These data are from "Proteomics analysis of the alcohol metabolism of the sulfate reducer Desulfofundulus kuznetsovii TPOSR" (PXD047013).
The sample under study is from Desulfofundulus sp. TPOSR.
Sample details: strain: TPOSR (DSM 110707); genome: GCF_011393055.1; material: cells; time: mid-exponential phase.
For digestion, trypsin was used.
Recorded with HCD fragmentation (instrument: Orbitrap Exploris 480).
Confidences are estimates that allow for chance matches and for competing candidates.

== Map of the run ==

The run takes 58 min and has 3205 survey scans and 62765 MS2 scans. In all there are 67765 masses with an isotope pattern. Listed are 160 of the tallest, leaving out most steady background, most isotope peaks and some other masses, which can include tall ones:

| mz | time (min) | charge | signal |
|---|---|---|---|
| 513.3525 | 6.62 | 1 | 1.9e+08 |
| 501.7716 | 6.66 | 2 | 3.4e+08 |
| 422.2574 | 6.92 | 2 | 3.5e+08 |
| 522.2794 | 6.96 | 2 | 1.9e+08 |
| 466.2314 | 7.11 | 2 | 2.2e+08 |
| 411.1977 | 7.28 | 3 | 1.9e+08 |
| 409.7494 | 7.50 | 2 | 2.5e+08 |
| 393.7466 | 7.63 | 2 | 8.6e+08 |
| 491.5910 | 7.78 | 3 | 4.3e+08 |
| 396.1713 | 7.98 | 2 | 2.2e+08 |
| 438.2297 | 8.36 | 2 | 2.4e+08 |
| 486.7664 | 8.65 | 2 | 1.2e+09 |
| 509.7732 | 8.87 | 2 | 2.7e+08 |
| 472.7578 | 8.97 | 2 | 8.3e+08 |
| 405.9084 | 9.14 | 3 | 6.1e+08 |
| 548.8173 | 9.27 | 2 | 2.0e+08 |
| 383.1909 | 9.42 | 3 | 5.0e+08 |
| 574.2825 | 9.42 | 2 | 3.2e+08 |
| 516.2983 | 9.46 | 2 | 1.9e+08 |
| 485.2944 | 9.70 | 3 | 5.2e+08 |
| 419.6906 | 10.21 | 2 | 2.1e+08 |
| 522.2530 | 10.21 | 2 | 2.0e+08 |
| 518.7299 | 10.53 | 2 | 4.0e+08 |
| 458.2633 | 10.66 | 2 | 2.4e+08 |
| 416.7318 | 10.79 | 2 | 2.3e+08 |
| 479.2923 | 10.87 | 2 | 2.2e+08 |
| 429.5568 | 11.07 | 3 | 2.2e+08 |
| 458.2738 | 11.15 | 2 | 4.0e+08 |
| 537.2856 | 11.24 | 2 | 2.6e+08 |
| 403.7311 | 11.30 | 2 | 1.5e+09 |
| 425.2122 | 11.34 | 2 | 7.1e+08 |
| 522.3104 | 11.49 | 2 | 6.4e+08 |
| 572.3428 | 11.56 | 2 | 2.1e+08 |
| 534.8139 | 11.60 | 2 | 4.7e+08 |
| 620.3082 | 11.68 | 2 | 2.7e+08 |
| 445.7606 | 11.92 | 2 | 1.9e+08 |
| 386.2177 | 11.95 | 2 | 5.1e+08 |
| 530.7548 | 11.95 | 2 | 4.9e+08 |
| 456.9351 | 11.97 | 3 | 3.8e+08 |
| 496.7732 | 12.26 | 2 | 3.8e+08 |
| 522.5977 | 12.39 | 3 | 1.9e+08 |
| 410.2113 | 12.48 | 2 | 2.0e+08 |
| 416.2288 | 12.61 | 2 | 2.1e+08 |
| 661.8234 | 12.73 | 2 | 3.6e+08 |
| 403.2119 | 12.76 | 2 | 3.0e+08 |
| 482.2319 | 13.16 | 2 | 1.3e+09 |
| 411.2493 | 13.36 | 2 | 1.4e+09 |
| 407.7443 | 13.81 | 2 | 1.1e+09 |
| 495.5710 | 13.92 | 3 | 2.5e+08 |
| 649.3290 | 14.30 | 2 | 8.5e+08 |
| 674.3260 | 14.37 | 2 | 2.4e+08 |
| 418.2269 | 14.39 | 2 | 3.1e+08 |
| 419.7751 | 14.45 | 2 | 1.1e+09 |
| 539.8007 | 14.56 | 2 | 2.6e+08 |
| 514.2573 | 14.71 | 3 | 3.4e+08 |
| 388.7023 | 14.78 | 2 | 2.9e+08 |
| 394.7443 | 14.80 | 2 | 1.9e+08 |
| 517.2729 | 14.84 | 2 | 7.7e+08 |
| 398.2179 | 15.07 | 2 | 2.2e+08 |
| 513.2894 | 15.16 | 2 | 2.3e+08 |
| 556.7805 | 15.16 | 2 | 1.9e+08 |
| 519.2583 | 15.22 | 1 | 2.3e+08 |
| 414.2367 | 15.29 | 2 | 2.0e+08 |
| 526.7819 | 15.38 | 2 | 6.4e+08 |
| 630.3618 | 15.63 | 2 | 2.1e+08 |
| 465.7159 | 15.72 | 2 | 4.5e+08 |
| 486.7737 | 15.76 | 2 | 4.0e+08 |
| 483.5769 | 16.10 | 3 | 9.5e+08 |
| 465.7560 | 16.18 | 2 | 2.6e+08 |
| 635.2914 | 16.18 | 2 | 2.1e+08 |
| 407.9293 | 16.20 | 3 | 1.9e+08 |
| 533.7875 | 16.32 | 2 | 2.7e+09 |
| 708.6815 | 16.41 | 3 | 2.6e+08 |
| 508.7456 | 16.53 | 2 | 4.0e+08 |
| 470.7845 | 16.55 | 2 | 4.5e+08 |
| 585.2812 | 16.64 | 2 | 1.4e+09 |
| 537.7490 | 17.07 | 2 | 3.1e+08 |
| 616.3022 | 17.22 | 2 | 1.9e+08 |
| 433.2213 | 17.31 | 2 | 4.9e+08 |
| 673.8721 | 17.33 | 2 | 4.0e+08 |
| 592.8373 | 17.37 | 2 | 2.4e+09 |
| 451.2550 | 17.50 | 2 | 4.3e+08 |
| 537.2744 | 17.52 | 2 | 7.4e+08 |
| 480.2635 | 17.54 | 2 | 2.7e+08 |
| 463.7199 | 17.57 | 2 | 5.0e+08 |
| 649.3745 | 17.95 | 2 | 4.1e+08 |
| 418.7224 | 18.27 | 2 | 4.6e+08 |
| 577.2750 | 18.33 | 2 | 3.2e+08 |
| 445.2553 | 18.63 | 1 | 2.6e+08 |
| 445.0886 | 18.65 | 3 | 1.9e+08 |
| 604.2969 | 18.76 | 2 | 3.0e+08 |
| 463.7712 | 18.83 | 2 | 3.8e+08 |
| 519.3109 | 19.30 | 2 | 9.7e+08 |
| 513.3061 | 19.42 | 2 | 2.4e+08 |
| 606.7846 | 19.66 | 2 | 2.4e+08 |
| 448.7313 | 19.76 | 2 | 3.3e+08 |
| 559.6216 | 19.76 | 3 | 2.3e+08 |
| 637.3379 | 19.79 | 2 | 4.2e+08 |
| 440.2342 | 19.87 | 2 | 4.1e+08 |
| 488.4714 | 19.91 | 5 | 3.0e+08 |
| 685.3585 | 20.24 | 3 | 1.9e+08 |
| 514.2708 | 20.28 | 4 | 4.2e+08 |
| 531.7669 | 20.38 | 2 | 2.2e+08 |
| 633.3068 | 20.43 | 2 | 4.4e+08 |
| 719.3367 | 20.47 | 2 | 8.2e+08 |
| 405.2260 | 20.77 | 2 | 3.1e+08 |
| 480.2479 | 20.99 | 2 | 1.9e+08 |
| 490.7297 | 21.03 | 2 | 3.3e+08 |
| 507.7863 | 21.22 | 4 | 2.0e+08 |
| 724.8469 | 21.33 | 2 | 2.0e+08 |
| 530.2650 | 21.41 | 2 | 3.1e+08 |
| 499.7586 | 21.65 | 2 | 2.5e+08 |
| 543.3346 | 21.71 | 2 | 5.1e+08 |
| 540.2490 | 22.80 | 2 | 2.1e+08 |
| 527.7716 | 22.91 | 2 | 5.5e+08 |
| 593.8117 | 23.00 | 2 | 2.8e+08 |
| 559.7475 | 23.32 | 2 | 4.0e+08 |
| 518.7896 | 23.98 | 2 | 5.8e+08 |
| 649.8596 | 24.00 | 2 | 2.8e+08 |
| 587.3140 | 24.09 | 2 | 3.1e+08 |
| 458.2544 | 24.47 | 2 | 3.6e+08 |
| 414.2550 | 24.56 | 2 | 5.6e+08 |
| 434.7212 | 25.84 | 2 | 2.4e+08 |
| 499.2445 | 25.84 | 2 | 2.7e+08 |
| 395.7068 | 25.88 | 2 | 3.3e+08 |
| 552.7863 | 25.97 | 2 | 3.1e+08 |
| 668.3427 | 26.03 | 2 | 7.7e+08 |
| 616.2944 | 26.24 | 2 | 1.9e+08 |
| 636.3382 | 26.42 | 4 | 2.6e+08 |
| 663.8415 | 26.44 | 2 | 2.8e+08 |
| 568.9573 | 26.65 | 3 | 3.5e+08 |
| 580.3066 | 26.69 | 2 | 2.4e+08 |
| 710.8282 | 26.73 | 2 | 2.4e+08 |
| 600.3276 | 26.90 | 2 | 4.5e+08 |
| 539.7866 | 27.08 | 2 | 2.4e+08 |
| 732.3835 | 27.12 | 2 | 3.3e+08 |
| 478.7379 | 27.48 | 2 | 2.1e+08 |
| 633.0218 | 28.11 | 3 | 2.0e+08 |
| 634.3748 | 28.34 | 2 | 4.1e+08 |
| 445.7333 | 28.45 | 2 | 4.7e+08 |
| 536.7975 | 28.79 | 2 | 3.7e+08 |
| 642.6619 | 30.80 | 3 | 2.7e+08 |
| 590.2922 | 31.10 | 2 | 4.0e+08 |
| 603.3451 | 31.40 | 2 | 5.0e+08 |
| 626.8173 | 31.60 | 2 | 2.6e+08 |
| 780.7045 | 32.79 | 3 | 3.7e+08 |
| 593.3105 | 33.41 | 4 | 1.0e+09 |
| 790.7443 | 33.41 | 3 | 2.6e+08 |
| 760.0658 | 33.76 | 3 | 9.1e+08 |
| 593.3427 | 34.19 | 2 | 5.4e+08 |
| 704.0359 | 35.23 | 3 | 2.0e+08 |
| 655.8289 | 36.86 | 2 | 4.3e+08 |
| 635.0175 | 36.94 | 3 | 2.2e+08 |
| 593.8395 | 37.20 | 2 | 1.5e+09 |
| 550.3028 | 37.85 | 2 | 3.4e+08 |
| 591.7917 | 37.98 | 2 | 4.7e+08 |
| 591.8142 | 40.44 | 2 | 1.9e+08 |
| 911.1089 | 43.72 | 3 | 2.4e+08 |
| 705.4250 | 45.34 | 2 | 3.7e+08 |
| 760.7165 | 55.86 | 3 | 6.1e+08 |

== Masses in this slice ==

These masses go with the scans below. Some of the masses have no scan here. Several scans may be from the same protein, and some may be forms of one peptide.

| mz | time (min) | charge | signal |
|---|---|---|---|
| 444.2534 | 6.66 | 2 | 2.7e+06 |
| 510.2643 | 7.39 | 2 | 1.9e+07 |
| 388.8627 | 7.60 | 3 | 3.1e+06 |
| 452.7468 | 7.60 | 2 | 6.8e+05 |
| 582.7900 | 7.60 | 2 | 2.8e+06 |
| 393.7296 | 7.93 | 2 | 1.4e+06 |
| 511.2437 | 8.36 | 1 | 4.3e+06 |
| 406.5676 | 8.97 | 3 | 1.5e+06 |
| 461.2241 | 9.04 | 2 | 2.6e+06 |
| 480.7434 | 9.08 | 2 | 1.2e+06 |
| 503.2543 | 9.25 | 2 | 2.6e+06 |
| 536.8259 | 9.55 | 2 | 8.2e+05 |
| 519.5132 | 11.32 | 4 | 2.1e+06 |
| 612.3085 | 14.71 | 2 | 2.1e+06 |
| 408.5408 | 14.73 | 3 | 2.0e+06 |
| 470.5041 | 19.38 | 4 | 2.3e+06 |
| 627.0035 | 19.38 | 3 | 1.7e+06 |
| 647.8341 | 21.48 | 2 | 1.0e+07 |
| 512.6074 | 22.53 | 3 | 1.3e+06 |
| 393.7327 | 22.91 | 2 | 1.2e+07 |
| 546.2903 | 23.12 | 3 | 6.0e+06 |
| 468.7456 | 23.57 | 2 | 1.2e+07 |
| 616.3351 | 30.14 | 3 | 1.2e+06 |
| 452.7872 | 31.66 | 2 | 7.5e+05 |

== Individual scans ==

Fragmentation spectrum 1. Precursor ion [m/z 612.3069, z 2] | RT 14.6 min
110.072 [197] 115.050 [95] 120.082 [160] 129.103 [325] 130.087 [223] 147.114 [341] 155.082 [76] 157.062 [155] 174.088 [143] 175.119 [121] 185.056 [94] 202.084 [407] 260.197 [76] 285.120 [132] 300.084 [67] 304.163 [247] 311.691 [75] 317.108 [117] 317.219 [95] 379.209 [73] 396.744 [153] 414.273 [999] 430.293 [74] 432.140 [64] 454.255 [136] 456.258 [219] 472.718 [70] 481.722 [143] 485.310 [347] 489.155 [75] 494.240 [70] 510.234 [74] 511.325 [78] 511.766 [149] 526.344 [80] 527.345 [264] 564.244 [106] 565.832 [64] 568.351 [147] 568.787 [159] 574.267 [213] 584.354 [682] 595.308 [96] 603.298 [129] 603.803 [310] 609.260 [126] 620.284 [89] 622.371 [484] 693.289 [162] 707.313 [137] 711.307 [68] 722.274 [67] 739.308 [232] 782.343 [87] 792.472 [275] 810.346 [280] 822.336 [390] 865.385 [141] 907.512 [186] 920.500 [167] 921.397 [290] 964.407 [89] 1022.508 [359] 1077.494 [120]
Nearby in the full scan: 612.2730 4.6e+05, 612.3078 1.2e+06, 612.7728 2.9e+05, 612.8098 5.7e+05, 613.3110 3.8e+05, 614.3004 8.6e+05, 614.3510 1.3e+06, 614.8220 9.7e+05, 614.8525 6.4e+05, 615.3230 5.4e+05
Sequences that fit:
1) SNDDGIHAPGLK | 99%
Fragment assignments:
- Imm-H, 110.072
- y1-18, 129.103
- y1-17, 130.087
- y1, 147.114
- internal PG, 155.082
- a2, 174.088
- b2-17, 185.056
- b2, 202.084
- y2, 260.197
- b3-17, 300.084
- y6(2+), 311.691
- b3, 317.108
- y3, 317.219
- internal GIHA, 379.209
- y8(2+), 396.744
- y4, 414.273
- b4, 432.140
- y9(2+), 454.255
- y5, 485.310
- b5, 489.155
- y10(2+), 511.766
- y11(2+), 568.787
- precursor-18(2+), 603.298
- y6, 622.371
- a7, 711.307
- b7-17, 722.274
- b7, 739.308
- a8, 782.343
- y8, 792.472
- b8, 810.346
- y9, 907.512
- b10, 964.407
- y10, 1022.508
- b11, 1077.494

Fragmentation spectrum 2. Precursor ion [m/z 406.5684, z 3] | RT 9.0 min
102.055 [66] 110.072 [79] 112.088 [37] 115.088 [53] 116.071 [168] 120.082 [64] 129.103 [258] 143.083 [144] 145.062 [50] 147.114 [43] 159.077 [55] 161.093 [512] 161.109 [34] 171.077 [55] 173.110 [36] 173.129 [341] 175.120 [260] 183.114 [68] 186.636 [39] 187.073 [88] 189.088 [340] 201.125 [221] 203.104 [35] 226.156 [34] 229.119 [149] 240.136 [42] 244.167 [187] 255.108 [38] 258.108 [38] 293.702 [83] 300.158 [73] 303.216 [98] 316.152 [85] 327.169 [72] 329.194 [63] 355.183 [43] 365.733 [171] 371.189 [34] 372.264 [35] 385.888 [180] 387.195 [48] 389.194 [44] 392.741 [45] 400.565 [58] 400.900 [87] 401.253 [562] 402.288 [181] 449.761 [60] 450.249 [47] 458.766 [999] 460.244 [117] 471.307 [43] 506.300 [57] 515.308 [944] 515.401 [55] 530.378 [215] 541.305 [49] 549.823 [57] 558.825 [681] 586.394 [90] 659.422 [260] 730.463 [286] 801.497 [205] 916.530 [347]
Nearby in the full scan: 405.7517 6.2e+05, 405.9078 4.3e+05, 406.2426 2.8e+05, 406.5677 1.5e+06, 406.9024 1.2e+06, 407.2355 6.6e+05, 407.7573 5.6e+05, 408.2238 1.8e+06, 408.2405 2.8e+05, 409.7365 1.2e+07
Sequences that fit:
1) TSLDAAEKVKR | 99%
Fragment assignments:
- Imm-E, 102.055
- Imm-R-17, 112.088
- internal AA-28, 115.088
- internal AA, 143.083
- internal DA-28, 159.077
- a2, 161.093
- b2-18, 171.077
- internal SL-28, 173.129
- y1, 175.120
- internal SL-18, 183.114
- internal DA, 187.073
- b2, 189.088
- internal SL, 201.125
- internal LD, 229.119
- internal DAA, 258.108
- internal LDA, 300.158
- y2, 303.216
- internal SLD, 316.152
- y6(2+), 365.733
- y7-17(2+), 392.741
- precursor-18(3+), 400.565
- y7(2+), 401.253
- y3, 402.288
- y8-18(2+), 449.761
- y8-17(2+), 450.249
- y8(2+), 458.766
- y9-18(2+), 506.300
- y9(2+), 515.308
- y4, 530.378
- y10-18(2+), 549.823
- y10(2+), 558.825
- y5, 659.422
- y6, 730.463
- y7, 801.497
- y8, 916.530

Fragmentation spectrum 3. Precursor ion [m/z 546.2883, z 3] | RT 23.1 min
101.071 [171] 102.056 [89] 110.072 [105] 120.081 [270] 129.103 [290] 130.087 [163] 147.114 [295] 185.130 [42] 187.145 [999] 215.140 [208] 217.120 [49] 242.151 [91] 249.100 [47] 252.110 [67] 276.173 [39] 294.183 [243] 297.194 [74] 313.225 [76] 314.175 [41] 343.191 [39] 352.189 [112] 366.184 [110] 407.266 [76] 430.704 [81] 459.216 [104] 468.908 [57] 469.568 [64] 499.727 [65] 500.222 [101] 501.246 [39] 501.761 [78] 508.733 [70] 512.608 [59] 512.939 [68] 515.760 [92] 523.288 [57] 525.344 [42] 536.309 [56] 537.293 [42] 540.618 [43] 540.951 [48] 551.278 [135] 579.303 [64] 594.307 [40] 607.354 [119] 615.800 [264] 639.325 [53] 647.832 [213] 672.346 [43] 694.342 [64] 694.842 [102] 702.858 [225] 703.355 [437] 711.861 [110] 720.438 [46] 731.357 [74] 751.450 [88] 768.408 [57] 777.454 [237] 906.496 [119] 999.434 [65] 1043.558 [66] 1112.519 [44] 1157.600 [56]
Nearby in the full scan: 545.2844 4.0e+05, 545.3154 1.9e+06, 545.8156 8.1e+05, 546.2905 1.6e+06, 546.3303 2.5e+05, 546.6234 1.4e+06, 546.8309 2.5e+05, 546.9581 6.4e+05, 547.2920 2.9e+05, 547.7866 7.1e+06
Sequences that fit:
1) TLQHNHEGLAELFK | 99%
Fragment assignments:
- Imm-Q, 101.071
- Imm-E, 102.056
- Imm-H, 110.072
- Imm-F, 120.081
- y1-18, 129.103
- y1-17, 130.087
- y1, 147.114
- internal LA, 185.130
- a2, 187.145
- b2, 215.140
- internal LQ, 242.151
- internal HN, 252.110
- y2-18, 276.173
- y2, 294.183
- internal LAE, 314.175
- b6(2+), 366.184
- y3, 407.266
- b7(2+), 430.704
- b8(2+), 459.216
- y13(3+), 512.608
- y13(3+) isotope, 512.939
- b9(2+), 515.760
- y4, 536.309
- precursor-17(3+), 540.618
- precursor-17(3+) isotope, 540.951
- b10(2+), 551.278
- y10(2+), 579.303
- b5, 594.307
- y5, 607.354
- b11(2+), 615.800
- y11-17(2+), 639.325
- y11(2+), 647.832
- b12(2+), 672.346
- y12-18(2+), 702.858
- y12-17(2+), 703.355
- y12(2+), 711.861
- y6, 720.438
- b6, 731.357
- y13(2+), 768.408
- y7, 777.454
- y8, 906.496
- y9, 1043.558
- y10, 1157.600

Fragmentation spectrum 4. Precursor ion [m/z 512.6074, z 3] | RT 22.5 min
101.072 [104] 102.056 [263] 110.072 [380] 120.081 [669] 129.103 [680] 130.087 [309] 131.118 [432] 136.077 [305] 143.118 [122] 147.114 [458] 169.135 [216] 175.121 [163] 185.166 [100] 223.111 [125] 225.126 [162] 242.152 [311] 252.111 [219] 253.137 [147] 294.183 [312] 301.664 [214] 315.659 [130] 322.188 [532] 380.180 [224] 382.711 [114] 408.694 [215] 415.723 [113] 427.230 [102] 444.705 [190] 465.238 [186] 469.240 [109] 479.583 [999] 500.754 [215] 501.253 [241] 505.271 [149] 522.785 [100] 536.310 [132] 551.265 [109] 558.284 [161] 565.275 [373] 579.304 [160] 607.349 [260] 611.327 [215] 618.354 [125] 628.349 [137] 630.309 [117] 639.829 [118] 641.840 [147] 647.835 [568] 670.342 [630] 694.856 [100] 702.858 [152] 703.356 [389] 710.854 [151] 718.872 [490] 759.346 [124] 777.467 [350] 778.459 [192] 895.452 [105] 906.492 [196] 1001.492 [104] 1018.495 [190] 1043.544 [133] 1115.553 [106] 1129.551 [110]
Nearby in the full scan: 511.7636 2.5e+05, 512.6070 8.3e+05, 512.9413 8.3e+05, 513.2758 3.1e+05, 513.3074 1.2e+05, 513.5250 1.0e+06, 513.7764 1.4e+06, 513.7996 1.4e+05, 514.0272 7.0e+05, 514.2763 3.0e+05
Against scan 3, this peptide measures about 101.04 Da lighter. Shared peaks include that scan's y1, y2, y4, y5, y8, y9, y10(2+) and y11(2+). Moved by the same mass, divided by the ion's charge: scan 3's b6 to 630.309 (b5 here), b6(2+) to 315.659 (b5(2+) here), b7(2+) to 380.180 (b6(2+) here), b8(2+) to 408.694 (b7(2+) here), b9(2+) to 465.238 (b8(2+) here).
Sequences that fit:
1) LQHNHEGLAELFK | 99%
Fragment assignments:
- Imm-Q, 101.072
- Imm-E, 102.056
- Imm-H, 110.072
- Imm-F, 120.081
- y1-18, 129.103
- y1-17, 130.087
- y1, 147.114
- b2-17, 225.126
- b2, 242.152
- internal HN, 252.111
- y2, 294.183
- b5(2+), 315.659
- b6(2+), 380.180
- b7(2+), 408.694
- b8(2+), 465.238
- b9(2+), 500.754
- b9(2+) isotope, 501.253
- y4, 536.310
- b10(2+), 565.275
- y10(2+), 579.304
- y5, 607.349
- b5, 630.309
- y11(2+), 647.835
- y12-18(2+), 702.858
- y12-17(2+), 703.356
- b6, 759.346
- y8, 906.492
- y9, 1043.544
- b10, 1129.551

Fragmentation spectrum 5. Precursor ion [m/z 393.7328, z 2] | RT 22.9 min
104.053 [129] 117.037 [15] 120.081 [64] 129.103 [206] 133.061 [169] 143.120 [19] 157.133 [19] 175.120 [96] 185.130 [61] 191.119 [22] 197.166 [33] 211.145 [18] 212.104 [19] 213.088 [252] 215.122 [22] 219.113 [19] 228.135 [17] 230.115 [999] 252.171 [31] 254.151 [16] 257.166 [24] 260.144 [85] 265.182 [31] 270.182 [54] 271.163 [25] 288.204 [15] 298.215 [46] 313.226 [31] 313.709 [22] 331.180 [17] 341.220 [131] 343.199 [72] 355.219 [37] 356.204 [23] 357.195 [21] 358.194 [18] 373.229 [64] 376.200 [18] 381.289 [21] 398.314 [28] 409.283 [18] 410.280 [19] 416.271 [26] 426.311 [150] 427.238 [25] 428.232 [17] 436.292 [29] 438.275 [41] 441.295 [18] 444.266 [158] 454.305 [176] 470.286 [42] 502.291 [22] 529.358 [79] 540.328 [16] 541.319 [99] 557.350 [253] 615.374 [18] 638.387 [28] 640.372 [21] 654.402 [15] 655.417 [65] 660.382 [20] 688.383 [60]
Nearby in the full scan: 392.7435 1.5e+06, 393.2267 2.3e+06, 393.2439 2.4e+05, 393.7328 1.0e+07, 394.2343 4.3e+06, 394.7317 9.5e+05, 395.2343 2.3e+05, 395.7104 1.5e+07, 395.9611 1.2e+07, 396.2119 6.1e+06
Sequences that fit:
1) MKIALPN | 99%
Fragment assignments:
- Imm-M, 104.053
- y1, 133.061
- internal IA-28, 157.133
- internal IA, 185.130
- internal LP, 211.145
- y2-18, 212.104
- y2-17, 213.088
- y2, 230.115
- b2, 260.144
- internal IAL, 298.215
- internal KIA, 313.226
- y3, 343.199
- b3-18, 355.219
- b3-17, 356.204
- b3, 373.229
- a4, 416.271
- internal KIAL, 426.311
- b4-17, 427.238
- b4, 444.266
- a5, 529.358
- b5-17, 540.328
- b5, 557.350
- y6-17, 638.387
- b6, 654.402
- y6, 655.417

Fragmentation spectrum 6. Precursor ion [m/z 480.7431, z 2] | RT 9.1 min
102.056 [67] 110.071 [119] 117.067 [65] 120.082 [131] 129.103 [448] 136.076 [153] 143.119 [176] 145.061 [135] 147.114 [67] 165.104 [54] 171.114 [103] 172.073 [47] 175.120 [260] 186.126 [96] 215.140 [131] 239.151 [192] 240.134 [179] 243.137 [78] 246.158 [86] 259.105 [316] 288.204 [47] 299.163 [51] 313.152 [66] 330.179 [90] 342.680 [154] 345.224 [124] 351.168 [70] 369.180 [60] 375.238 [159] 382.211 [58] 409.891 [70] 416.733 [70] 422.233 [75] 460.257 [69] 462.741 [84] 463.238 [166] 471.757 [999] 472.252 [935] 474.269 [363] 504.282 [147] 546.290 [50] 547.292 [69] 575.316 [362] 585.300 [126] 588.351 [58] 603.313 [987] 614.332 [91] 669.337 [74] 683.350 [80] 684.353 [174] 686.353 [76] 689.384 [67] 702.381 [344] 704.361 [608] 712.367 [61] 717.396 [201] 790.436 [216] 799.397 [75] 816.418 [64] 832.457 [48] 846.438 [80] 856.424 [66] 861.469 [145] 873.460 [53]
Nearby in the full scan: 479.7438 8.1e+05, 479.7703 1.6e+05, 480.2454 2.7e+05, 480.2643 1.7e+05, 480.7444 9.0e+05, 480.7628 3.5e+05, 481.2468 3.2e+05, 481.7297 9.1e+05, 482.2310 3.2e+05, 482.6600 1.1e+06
Sequences that fit:
1) SGNVEEVAR | 99%
Fragment assignments:
- Imm-E, 102.056
- a2, 117.067
- b2, 145.061
- y1, 175.120
- y2, 246.158
- b3, 259.105
- y3, 345.224
- y4, 474.269
- y5-18, 585.300
- y5, 603.313
- y6, 702.381
- y7-17, 799.397
- y7, 816.418
- y8-17, 856.424

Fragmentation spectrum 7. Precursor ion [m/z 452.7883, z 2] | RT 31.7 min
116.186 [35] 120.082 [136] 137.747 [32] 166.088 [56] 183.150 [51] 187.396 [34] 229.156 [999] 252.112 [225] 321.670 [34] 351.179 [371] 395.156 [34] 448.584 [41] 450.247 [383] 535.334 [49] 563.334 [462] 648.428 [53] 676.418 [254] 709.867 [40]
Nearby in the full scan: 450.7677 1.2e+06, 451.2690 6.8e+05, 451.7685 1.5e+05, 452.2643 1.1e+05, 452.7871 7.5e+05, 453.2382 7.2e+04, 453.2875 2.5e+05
Sequences that fit:
1) NHVVILPL | 99%
Fragment assignments:
- y2, 229.156
- b2, 252.112
- b3, 351.179
- b4, 450.247
- a5, 535.334
- b5, 563.334
- b6, 676.418

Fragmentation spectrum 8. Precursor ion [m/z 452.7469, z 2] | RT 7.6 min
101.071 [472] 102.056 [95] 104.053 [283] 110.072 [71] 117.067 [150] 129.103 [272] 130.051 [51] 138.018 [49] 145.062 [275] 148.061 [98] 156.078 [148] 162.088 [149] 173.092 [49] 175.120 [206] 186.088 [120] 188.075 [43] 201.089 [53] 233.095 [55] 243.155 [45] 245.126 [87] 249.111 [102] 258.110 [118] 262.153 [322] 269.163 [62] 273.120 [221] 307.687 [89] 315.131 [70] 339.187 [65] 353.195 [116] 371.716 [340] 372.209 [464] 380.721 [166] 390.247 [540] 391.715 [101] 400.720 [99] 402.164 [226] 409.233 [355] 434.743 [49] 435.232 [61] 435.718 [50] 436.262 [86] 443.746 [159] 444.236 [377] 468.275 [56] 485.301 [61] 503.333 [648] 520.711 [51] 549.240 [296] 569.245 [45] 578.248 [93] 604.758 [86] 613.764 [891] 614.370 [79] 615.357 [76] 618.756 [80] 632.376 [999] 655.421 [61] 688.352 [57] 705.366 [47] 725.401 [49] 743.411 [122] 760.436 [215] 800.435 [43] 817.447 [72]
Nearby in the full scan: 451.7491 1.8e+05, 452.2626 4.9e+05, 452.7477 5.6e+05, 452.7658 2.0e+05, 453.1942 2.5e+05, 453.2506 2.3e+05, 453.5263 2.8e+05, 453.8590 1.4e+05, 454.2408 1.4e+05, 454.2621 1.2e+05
Sequences that fit:
1) SGQEIKSR | 99%
Fragment assignments:
- Imm-Q, 101.071
- Imm-E, 102.056
- a2, 117.067
- b2, 145.062
- y1, 175.120
- internal GQ, 186.088
- a3, 245.126
- internal QE, 258.110
- y2, 262.153
- b3, 273.120
- y5-18(2+), 307.687
- internal GQE, 315.131
- y6-18(2+), 371.716
- y6-17(2+), 372.209
- y6(2+), 380.721
- y3, 390.247
- y7-17(2+), 400.720
- b4, 402.164
- y7(2+), 409.233
- precursor-18(2+), 443.746
- precursor-17(2+), 444.236
- y4, 503.333
- y5-18, 614.370
- y5, 632.376
- y6-17, 743.411
- y6, 760.436
- y7-17, 800.435

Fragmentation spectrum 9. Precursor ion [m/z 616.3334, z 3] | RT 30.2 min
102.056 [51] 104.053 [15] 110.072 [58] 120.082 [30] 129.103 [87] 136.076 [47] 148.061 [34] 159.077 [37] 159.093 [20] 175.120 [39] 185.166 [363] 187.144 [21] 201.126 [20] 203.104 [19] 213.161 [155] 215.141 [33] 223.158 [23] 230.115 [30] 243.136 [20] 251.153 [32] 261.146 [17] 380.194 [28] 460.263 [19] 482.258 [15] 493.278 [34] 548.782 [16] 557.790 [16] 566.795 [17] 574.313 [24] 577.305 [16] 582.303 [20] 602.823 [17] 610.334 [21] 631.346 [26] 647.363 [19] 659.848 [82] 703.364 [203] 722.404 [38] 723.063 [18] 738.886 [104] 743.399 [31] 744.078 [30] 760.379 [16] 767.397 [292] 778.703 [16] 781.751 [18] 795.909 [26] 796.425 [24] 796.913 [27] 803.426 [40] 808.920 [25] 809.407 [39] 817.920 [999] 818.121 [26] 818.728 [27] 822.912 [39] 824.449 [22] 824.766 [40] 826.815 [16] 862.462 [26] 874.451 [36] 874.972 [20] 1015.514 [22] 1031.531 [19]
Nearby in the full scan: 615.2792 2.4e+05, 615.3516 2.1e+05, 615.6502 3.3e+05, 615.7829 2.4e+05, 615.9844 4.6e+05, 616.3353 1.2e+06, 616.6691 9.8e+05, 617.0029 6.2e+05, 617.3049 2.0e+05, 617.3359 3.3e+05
Sequences that fit:
1) VITGASGNVEEVARAFAR | 99%
Fragment assignments:
- Imm-E, 102.056
- Imm-F, 120.082
- internal TG, 159.077
- y1, 175.120
- a2, 185.166
- internal IT-28, 187.144
- b2, 213.161
- internal IT, 215.141
- internal TGA, 230.115
- y8(2+), 460.263
- y10(2+), 574.313
- precursor-18(3+), 610.334
- y11(2+), 631.346
- y12(2+), 659.848
- y13(2+), 703.364
- y14(2+), 738.886
- y15(2+), 767.397
- y16-18(2+), 808.920
- y16-17(2+), 809.407
- y16(2+), 817.920
- y17(2+), 874.451
- y9-17, 1031.531

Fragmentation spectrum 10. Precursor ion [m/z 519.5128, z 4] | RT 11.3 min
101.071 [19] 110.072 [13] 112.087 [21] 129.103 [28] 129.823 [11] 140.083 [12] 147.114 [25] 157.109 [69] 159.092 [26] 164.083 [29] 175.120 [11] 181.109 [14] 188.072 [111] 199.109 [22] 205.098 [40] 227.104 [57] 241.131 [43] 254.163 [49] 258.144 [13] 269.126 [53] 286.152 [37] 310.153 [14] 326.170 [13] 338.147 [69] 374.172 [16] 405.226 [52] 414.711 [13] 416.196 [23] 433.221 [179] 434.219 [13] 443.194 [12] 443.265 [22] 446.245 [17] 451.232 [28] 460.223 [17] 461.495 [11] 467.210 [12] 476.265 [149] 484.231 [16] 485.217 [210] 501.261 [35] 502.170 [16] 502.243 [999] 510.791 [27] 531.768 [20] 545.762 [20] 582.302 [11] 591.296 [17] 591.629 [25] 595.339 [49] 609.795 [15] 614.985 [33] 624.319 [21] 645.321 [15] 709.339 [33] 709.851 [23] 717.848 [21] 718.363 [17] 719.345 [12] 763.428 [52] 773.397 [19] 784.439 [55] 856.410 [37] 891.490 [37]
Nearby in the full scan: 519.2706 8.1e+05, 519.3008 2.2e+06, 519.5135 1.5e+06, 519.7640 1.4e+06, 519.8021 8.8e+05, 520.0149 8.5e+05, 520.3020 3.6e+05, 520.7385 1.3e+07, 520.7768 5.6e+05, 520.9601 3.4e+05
Sequences that fit:
1) VYRGENHPHQAQKPEVW | 90%
Fragment assignments:
- Imm-Q, 101.071
- Imm-H, 110.072
- Imm-R-17, 112.087
- Imm-W, 159.092
- y1, 205.098
- b4, 476.265
- b9(2+), 545.762
- b15(3+), 591.296
- b15(3+) isotope, 591.629
- b10(2+), 609.795
- b16(3+), 624.319
- b11(2+), 645.321
- b12(2+), 709.339
- b6, 719.345
- b13(2+), 773.397
- b7, 856.410

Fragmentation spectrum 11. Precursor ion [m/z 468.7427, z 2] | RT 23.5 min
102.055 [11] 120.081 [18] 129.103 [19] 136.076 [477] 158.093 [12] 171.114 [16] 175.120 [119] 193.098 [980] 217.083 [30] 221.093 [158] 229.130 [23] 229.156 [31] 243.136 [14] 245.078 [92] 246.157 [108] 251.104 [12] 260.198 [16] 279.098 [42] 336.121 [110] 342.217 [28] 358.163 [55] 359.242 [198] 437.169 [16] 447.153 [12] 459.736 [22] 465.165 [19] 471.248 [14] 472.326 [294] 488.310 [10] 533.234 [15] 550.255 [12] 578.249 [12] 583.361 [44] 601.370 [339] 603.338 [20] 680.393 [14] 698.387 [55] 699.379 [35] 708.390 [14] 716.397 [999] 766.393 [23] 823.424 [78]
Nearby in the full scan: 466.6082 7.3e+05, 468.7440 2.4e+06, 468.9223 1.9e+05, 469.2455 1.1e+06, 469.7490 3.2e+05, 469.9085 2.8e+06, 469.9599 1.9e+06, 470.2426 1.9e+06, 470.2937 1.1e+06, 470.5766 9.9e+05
Sequences that fit:
1) GYDELLAR | 90%
Fragment assignments:
- Imm-E, 102.055
- Imm-Y, 136.076
- y1-17, 158.093
- y1, 175.120
- a2, 193.098
- internal DE-28, 217.083
- b2, 221.093
- y2-17, 229.130
- internal EL, 243.136
- internal DE, 245.078
- y2, 246.157
- internal YD-28, 251.104
- internal YD, 279.098
- b3, 336.121
- y3-17, 342.217
- internal DEL, 358.163
- y3, 359.242
- a4, 437.169
- b4-18, 447.153
- precursor-18(2+), 459.736
- b4, 465.165
- internal DELL, 471.248
- y4, 472.326
- a5, 550.255
- b5, 578.249
- y5-18, 583.361
- y5, 601.370
- y6-18, 698.387
- y6, 716.397

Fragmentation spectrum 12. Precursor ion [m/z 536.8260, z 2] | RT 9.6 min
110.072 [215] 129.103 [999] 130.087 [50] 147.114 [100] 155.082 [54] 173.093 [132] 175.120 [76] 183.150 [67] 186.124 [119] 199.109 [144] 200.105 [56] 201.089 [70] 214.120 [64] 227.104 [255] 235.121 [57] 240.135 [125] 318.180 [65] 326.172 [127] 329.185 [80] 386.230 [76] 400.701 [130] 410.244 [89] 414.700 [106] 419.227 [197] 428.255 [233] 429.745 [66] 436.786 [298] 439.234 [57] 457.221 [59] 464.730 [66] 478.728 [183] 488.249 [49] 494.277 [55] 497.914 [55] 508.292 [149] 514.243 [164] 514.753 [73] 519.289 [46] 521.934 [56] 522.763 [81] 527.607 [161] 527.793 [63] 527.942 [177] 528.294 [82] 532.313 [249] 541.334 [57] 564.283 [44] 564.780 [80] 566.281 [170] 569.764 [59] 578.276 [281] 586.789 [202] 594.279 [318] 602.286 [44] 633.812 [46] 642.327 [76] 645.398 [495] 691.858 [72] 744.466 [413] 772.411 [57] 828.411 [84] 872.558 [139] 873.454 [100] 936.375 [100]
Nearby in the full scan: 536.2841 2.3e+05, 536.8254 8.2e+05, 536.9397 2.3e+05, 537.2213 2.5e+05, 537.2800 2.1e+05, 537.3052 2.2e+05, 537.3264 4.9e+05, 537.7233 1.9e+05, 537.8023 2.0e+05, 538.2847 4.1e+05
Sequences that fit:
1) AEKVILTGNK | 99%
Fragment assignments:
- y1-18, 129.103
- y1-17, 130.087
- y1, 147.114
- a2, 173.093
- b2, 201.089
- y3, 318.180
- b3, 329.185
- b4-18, 410.244
- y4, 419.227
- b4, 428.255
- y8(2+), 436.786
- y5, 532.313
- b5, 541.334
- y6, 645.398
- y7, 744.466
- y8, 872.558

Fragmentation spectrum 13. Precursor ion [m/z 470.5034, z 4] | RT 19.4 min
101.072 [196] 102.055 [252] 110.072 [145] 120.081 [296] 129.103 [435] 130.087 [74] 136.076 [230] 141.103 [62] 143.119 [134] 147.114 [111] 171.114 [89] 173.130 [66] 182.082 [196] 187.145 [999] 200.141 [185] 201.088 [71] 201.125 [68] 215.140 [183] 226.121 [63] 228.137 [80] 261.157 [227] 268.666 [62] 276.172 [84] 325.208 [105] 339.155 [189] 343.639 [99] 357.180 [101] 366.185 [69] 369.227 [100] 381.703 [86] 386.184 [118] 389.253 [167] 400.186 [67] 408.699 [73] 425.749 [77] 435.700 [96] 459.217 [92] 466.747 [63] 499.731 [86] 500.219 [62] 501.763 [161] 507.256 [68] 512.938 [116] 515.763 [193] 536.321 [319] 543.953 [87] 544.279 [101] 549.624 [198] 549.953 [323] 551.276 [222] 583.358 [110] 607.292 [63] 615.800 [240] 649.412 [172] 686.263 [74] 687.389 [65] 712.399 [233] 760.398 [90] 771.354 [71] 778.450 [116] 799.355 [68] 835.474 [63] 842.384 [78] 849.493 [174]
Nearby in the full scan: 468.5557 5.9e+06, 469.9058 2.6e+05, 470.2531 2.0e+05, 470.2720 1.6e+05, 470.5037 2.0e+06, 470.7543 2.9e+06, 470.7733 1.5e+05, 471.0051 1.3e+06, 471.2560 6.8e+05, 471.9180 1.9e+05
Compared with scan 3, this peptide measures about 242.14 Da heavier. Shared peaks include that scan's b2, b6(2+), b8(2+), b9(2+), b10(2+), b11(2+) and y1. Shifted by that mass: scan 3's y2 to 536.321 (y4 here), y3 to 649.412 (y5 here), y4 to 778.450 (y6 here), y5 to 849.493 (y7 here).
Sequences that fit:
1) TLQHNHEGLAELFKNK | 99%
Fragment assignments:
- Imm-Q, 101.072
- Imm-E, 102.055
- Imm-H, 110.072
- Imm-F, 120.081
- y1-18, 129.103
- y1-17, 130.087
- internal GL-28, 143.119
- y1, 147.114
- internal GL, 171.114
- a2, 187.145
- internal AE, 201.088
- b2, 215.140
- y2, 261.157
- y4(2+), 268.666
- internal FK, 276.172
- y5(2+), 325.208
- b6-18(2+), 357.180
- b6(2+), 366.185
- y3, 389.253
- b8(2+), 459.217
- y13(3+), 512.938
- b9(2+), 515.763
- y4, 536.321
- b10(2+), 551.276
- b11-17(2+), 607.292
- b11(2+), 615.800
- y5, 649.412
- y13-17(2+), 760.398
- y6, 778.450
- y7, 849.493

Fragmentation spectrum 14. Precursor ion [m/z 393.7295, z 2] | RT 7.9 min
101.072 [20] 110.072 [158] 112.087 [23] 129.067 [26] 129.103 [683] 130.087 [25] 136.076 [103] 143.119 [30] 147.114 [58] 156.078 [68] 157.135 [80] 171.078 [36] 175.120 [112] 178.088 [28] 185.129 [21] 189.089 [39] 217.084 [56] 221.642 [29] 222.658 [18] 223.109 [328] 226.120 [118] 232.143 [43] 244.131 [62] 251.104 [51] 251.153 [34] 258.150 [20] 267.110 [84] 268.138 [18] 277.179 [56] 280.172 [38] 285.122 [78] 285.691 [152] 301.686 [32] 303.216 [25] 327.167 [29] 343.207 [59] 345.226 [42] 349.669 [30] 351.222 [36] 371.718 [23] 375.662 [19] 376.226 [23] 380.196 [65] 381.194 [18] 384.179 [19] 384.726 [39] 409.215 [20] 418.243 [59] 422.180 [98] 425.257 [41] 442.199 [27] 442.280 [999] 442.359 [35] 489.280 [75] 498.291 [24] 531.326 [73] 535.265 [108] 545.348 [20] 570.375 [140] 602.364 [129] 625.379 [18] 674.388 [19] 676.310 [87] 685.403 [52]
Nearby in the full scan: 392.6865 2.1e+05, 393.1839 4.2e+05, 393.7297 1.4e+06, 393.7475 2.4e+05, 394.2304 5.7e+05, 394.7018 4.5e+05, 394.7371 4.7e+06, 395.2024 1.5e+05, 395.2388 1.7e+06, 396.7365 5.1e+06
Sequences that fit:
1) TDKPLGR | 99%
Fragment assignments:
- Imm-R-17, 112.087
- y1, 175.120
- a2, 189.089
- b2, 217.084
- y4(2+), 221.642
- y2, 232.143
- y5-17(2+), 277.179
- y5(2+), 285.691
- b3-18, 327.167
- y6(2+), 343.207
- y3, 345.226
- precursor-18(2+), 384.726
- y4-17, 425.257
- y4, 442.280
- y5, 570.375
- y6, 685.403

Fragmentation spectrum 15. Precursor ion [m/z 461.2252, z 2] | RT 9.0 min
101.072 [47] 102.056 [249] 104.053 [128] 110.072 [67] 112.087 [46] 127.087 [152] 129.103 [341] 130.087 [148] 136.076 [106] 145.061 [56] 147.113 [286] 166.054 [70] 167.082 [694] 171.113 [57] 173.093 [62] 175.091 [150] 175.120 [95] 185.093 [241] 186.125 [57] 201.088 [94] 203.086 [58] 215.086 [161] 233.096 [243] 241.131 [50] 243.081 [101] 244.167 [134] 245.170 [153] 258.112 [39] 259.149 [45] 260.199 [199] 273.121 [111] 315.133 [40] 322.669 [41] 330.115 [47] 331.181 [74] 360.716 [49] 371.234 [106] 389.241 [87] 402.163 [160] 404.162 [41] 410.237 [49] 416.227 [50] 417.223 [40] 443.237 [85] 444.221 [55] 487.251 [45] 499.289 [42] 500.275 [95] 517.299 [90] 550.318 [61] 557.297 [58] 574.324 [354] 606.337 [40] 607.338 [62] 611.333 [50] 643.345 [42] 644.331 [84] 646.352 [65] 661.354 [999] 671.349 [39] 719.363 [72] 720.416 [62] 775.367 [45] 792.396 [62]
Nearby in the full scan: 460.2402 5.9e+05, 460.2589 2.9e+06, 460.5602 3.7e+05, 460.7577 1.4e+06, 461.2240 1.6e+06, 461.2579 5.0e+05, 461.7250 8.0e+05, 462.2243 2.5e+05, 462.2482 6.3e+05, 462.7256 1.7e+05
Sequences that fit:
1) EMSGQEIK | 99%
Fragment assignments:
- Imm-Q, 101.072
- a1, 102.056
- Imm-M, 104.053
- y1-18, 129.103
- y1-17, 130.087
- internal SG, 145.061
- y1, 147.113
- a2, 233.096
- b2-18, 243.081
- internal QE, 258.112
- y2, 260.199
- internal SGQ, 273.121
- internal GQE, 315.133
- y6-17(2+), 322.669
- b3-18, 330.115
- y6(2+), 331.181
- y3-18, 371.234
- y3, 389.241
- internal SGQE, 402.163
- internal MSGQ, 404.162
- y4-18, 499.289
- y4-17, 500.275
- y4, 517.299
- y5-17, 557.297
- y5, 574.324
- y6-18, 643.345
- y6-17, 644.331
- y6, 661.354
- y7-17, 775.367
- y7, 792.396

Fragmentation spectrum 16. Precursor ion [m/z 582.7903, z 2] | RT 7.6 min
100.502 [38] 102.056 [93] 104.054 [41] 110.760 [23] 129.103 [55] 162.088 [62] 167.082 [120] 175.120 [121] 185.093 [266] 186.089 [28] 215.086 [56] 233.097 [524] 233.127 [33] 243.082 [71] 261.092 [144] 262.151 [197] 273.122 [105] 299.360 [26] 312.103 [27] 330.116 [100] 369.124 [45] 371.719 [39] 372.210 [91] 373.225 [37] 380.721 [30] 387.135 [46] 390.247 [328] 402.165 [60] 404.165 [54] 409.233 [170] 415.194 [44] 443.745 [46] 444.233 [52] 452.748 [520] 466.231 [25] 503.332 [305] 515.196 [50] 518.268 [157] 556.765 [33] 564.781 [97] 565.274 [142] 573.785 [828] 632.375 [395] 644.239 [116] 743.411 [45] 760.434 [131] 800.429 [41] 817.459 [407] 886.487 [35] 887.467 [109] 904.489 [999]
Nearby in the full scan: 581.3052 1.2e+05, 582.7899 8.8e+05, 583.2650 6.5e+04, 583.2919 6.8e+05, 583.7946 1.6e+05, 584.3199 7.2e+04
Against scan 15, this peptide measures about 243.13 Da heavier. Shifted by that mass: scan 15's y1 to 390.247 (y3 here), y2 to 503.332 (y4 here), y3 to 632.375 (y5 here), y4 to 760.434 (y6 here), y5 to 817.459 (y7 here).
Sequences that fit:
1) EMSGQEIKSR | 99%
Fragment assignments:
- a1, 102.056
- Imm-M, 104.054
- y1, 175.120
- internal GQ, 186.089
- a2, 233.097
- b2-18, 243.082
- b2, 261.092
- y2, 262.151
- internal SGQ, 273.122
- b3-18, 330.116
- y6-18(2+), 371.719
- y6-17(2+), 372.210
- y3-17, 373.225
- y6(2+), 380.721
- b4-18, 387.135
- y3, 390.247
- internal SGQE, 402.165
- internal MSGQ, 404.165
- y7(2+), 409.233
- y8-18(2+), 443.745
- y8-17(2+), 444.233
- y8(2+), 452.748
- y4, 503.332
- b5-18, 515.196
- y9(2+), 518.268
- precursor-18(2+), 573.785
- y5, 632.375
- b6-18, 644.239
- y6-17, 743.411
- y6, 760.434
- y7-17, 800.429
- y7, 817.459
- y8-17, 887.467
- y8, 904.489

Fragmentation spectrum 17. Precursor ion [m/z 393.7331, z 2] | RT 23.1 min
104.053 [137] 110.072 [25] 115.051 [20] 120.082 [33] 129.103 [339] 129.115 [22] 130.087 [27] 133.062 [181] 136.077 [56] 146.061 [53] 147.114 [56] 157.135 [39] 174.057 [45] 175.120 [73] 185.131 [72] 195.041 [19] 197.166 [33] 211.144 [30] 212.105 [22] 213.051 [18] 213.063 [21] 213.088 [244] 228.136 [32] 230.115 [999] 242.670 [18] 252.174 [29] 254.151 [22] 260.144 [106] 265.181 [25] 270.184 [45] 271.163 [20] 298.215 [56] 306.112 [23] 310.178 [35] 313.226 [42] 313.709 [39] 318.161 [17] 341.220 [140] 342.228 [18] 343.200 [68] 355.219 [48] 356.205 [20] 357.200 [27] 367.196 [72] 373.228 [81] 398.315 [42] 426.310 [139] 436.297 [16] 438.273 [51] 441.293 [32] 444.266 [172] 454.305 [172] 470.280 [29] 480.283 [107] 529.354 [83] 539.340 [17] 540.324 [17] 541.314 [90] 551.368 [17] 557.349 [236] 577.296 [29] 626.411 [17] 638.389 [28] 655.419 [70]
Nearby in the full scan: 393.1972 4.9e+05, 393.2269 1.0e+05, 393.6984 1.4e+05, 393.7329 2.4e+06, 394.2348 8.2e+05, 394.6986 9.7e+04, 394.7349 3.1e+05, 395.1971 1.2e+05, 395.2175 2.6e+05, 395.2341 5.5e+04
The same precursor as scan 5 and at about the same time. Recurring here: that scan's b2, b3, b4, b5, y1, y2, y3 and y6.
Sequences that fit:
1) MKIALPN | 99%
Fragment assignments:
- Imm-M, 104.053
- y1-18, 115.051
- y1, 133.062
- internal IA-28, 157.135
- internal IA, 185.131
- internal LP, 211.144
- y2-18, 212.105
- y2-17, 213.088
- y2, 230.115
- b2, 260.144
- internal IAL, 298.215
- internal KIA, 313.226
- y3, 343.200
- b3-18, 355.219
- b3-17, 356.205
- b3, 373.228
- internal KIAL, 426.310
- b4, 444.266
- a5, 529.354
- b5-18, 539.340
- b5-17, 540.324
- b5, 557.349
- y6-17, 638.389
- y6, 655.419

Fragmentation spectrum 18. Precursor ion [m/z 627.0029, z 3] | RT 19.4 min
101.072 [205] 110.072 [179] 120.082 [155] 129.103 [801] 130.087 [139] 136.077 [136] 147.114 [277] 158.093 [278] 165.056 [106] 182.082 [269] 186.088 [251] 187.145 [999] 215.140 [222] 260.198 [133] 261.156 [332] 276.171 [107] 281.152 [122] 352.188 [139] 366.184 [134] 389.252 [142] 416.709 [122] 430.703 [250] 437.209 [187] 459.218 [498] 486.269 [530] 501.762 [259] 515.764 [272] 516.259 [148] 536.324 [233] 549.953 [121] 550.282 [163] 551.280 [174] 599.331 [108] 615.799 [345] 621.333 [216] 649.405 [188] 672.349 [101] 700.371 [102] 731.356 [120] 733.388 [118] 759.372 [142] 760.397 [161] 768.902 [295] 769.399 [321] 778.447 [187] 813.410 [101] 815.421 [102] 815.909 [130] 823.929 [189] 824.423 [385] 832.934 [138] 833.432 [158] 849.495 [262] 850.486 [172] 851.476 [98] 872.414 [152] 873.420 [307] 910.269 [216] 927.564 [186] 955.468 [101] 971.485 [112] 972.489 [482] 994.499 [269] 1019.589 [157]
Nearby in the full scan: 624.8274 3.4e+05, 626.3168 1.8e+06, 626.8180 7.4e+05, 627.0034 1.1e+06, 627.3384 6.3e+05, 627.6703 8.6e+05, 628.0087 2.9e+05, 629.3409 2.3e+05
Same neutral mass as scan 13, at another charge and at about the same time. Recurring here: that scan's b11(2+), y1, y2, y3, y4, y5, y6 and y7.
Sequences that fit:
1) TLQHNHEGLAELFKNK | 99%
Fragment assignments:
- Imm-Q, 101.072
- Imm-H, 110.072
- Imm-F, 120.082
- y1-18, 129.103
- y1-17, 130.087
- y1, 147.114
- a2, 187.145
- b2, 215.140
- y2, 261.156
- internal FK, 276.171
- b6(2+), 366.184
- y3, 389.252
- b7(2+), 430.703
- b8(2+), 459.218
- b9(2+), 515.764
- y4, 536.324
- b10(2+), 551.280
- b11(2+), 615.799
- precursor-17(3+), 621.333
- y5, 649.405
- b12(2+), 672.349
- y12(2+), 700.371
- b6, 731.356
- y13-17(2+), 760.397
- y13(2+), 768.902
- y13(2+) isotope, 769.399
- y6, 778.447
- y14-18(2+), 823.929
- y14-17(2+), 824.423
- y14(2+), 832.934
- y14(2+) isotope, 833.432
- y7, 849.495
- y9, 1019.589

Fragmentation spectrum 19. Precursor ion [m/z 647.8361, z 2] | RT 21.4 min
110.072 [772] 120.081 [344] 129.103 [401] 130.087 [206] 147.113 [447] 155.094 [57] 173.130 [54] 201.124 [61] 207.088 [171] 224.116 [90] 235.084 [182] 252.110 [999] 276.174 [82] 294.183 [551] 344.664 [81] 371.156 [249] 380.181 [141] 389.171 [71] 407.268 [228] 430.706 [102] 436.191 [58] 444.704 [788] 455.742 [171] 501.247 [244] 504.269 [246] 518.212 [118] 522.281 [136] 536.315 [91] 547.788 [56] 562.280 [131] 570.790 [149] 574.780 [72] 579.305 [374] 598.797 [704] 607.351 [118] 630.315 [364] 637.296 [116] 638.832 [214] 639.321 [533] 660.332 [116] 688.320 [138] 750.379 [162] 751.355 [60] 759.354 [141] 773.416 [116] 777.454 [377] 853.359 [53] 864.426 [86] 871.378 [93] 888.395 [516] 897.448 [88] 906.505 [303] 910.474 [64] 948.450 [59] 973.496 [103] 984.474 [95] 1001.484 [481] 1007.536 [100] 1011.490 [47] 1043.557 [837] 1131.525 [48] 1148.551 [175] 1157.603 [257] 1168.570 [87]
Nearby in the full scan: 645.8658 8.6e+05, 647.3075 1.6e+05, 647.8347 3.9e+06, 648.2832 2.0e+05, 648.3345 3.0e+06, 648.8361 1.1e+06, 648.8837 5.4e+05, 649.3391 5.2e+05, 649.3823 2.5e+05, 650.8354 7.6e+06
Relative to scan 4, this peptide measures about 241.14 Da lighter. The peaks in common include scan 4's y1, y2, y4, y5, y8, y9 and y10(2+). Moved by the same mass, divided by the ion's charge: that scan's b5 to 389.171 (b3 here), b6 to 518.212 (b4 here), b8(2+) to 344.664 (b6(2+) here), b9(2+) to 380.181 (b7(2+) here), b10 to 888.395 (b8 here).
Sequences that fit:
1) HNHEGLAELFK | 99%
Fragment assignments:
- Imm-H, 110.072
- Imm-F, 120.081
- y1-18, 129.103
- y1-17, 130.087
- y1, 147.113
- a2, 224.116
- b2-17, 235.084
- b2, 252.110
- y2-18, 276.174
- y2, 294.183
- b6(2+), 344.664
- b3-18, 371.156
- b7(2+), 380.181
- b3, 389.171
- y3, 407.268
- b8-17(2+), 436.191
- b8(2+), 444.704
- b9(2+), 501.247
- b4, 518.212
- y9(2+), 522.281
- y4, 536.315
- y10-17(2+), 570.790
- b10(2+), 574.780
- y10(2+), 579.305
- y5, 607.351
- precursor-18(2+), 638.832
- precursor-17(2+), 639.321
- b6, 688.320
- b7, 759.354
- y7, 777.454
- b8-17, 871.378
- b8, 888.395
- y8, 906.505
- a9, 973.496
- b9, 1001.484
- y9, 1043.557
- b10-17, 1131.525
- b10, 1148.551
- y10, 1157.603

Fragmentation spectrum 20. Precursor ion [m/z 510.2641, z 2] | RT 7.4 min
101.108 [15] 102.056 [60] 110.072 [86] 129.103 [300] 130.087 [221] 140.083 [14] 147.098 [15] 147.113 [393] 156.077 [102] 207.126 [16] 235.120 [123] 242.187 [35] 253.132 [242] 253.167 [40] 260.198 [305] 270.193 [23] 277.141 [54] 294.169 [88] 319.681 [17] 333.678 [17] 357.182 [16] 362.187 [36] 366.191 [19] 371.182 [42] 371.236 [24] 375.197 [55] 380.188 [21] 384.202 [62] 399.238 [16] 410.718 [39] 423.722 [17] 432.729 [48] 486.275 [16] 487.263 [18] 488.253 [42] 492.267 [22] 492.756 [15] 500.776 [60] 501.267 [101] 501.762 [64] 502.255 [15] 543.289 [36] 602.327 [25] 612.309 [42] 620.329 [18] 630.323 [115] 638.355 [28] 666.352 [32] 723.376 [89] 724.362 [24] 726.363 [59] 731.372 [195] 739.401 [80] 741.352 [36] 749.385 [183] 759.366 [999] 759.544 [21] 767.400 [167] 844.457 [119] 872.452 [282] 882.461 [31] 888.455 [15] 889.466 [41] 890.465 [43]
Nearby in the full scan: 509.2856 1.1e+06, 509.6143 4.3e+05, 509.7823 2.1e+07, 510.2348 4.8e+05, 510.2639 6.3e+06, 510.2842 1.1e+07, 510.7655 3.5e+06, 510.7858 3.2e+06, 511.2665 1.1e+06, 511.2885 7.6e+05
Sequences that fit:
1) HRPQFTPH | 98%
Fragment assignments:
- Imm-H, 110.072
- y1, 156.077
- y2-18, 235.120
- y2, 253.132
- b2-17, 277.141
- b2, 294.169
- b5(2+), 333.678
- b6-18(2+), 375.197
- b6(2+), 384.202
- b7-18(2+), 423.722
- b7(2+), 432.729
- b4-18, 501.267
- b4-17, 502.255
- a5, 638.355
- b5, 666.352
- y6, 726.363
- a6, 739.401
- b6-18, 749.385
- b6, 767.400
- y7, 882.461

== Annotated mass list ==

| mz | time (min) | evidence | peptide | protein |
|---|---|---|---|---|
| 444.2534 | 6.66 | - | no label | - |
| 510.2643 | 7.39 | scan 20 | HRPQFTPH | rplM |
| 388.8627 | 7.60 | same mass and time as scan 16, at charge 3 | EMSGQEIKSR | Predicted Fe-Mo cluster-binding protein, NifX family (A0A1M6I8T3) |
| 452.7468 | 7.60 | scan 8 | SGQEIKSR | Predicted Fe-Mo cluster-binding protein, NifX family (A0A1M6I8T3) |
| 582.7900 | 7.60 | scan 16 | EMSGQEIKSR | Predicted Fe-Mo cluster-binding protein, NifX family (A0A1M6I8T3) |
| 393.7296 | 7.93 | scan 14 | TDKPLGR | rplM |
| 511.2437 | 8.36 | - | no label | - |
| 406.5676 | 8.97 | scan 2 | TSLDAAEKVKR | ftsA |
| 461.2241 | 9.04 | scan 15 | EMSGQEIK | Predicted Fe-Mo cluster-binding protein, NifX family (A0A1M6I8T3) |
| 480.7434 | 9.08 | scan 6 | SGNVEEVAR | Predicted Fe-Mo cluster-binding protein, NifX family (A0A1M6I8T3) |
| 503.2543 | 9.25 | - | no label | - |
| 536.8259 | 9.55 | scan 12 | AEKVILTGNK | rplM |
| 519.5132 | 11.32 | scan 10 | VYRGENHPHQAQKPEVW | rplM |
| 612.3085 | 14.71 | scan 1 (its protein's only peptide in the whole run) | SNDDGIHAPGLK | surE (rests on one peptide) |
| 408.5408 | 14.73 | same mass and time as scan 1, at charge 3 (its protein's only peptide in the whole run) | SNDDGIHAPGLK | surE (rests on one peptide) |
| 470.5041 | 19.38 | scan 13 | TLQHNHEGLAELFKNK | Predicted Fe-Mo cluster-binding protein, NifX family (A0A1M6I8T3) |
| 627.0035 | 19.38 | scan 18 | TLQHNHEGLAELFKNK | Predicted Fe-Mo cluster-binding protein, NifX family (A0A1M6I8T3) |
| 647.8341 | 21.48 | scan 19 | HNHEGLAELFK | Predicted Fe-Mo cluster-binding protein, NifX family (A0A1M6I8T3) |
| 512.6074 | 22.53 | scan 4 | LQHNHEGLAELFK | Predicted Fe-Mo cluster-binding protein, NifX family (A0A1M6I8T3) |
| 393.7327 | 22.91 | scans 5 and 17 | MKIALPN | Predicted Fe-Mo cluster-binding protein, NifX family (A0A1M6I8T3) |
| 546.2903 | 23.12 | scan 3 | TLQHNHEGLAELFK | Predicted Fe-Mo cluster-binding protein, NifX family (A0A1M6I8T3) |
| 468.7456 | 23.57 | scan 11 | GYDELLAR | rplM |
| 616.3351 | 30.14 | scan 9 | VITGASGNVEEVARAFAR | Predicted Fe-Mo cluster-binding protein, NifX family (A0A1M6I8T3) |
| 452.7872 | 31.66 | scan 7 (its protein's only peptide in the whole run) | NHVVILPL | (2R)-sulfolactate sulfo-lyase subunit beta (A0A1M6CVZ7) (rests on one peptide) |

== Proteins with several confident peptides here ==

- Scans 3, 4, 5, 6, 8, 9, 13, 15, 16, 17, 18 and 19: 10 peptides of Predicted Fe-Mo cluster-binding protein, NifX family (SAMN02745219_02248, A0A1M6I8T3, Desulfofundulus thermosubterraneus). These scans cover residues 1-7, 26-35, 42-57 and 82-99 of its 126 residues.
- Scans 10, 11, 12, 14 and 20: 5 peptides of Large ribosomal subunit protein uL13 (rplM, A0A1M6GB11, Desulfofundulus thermosubterraneus). These scans cover residues 22-28, 41-48, 60-69, 89-96 and 125-141 of its 143 residues.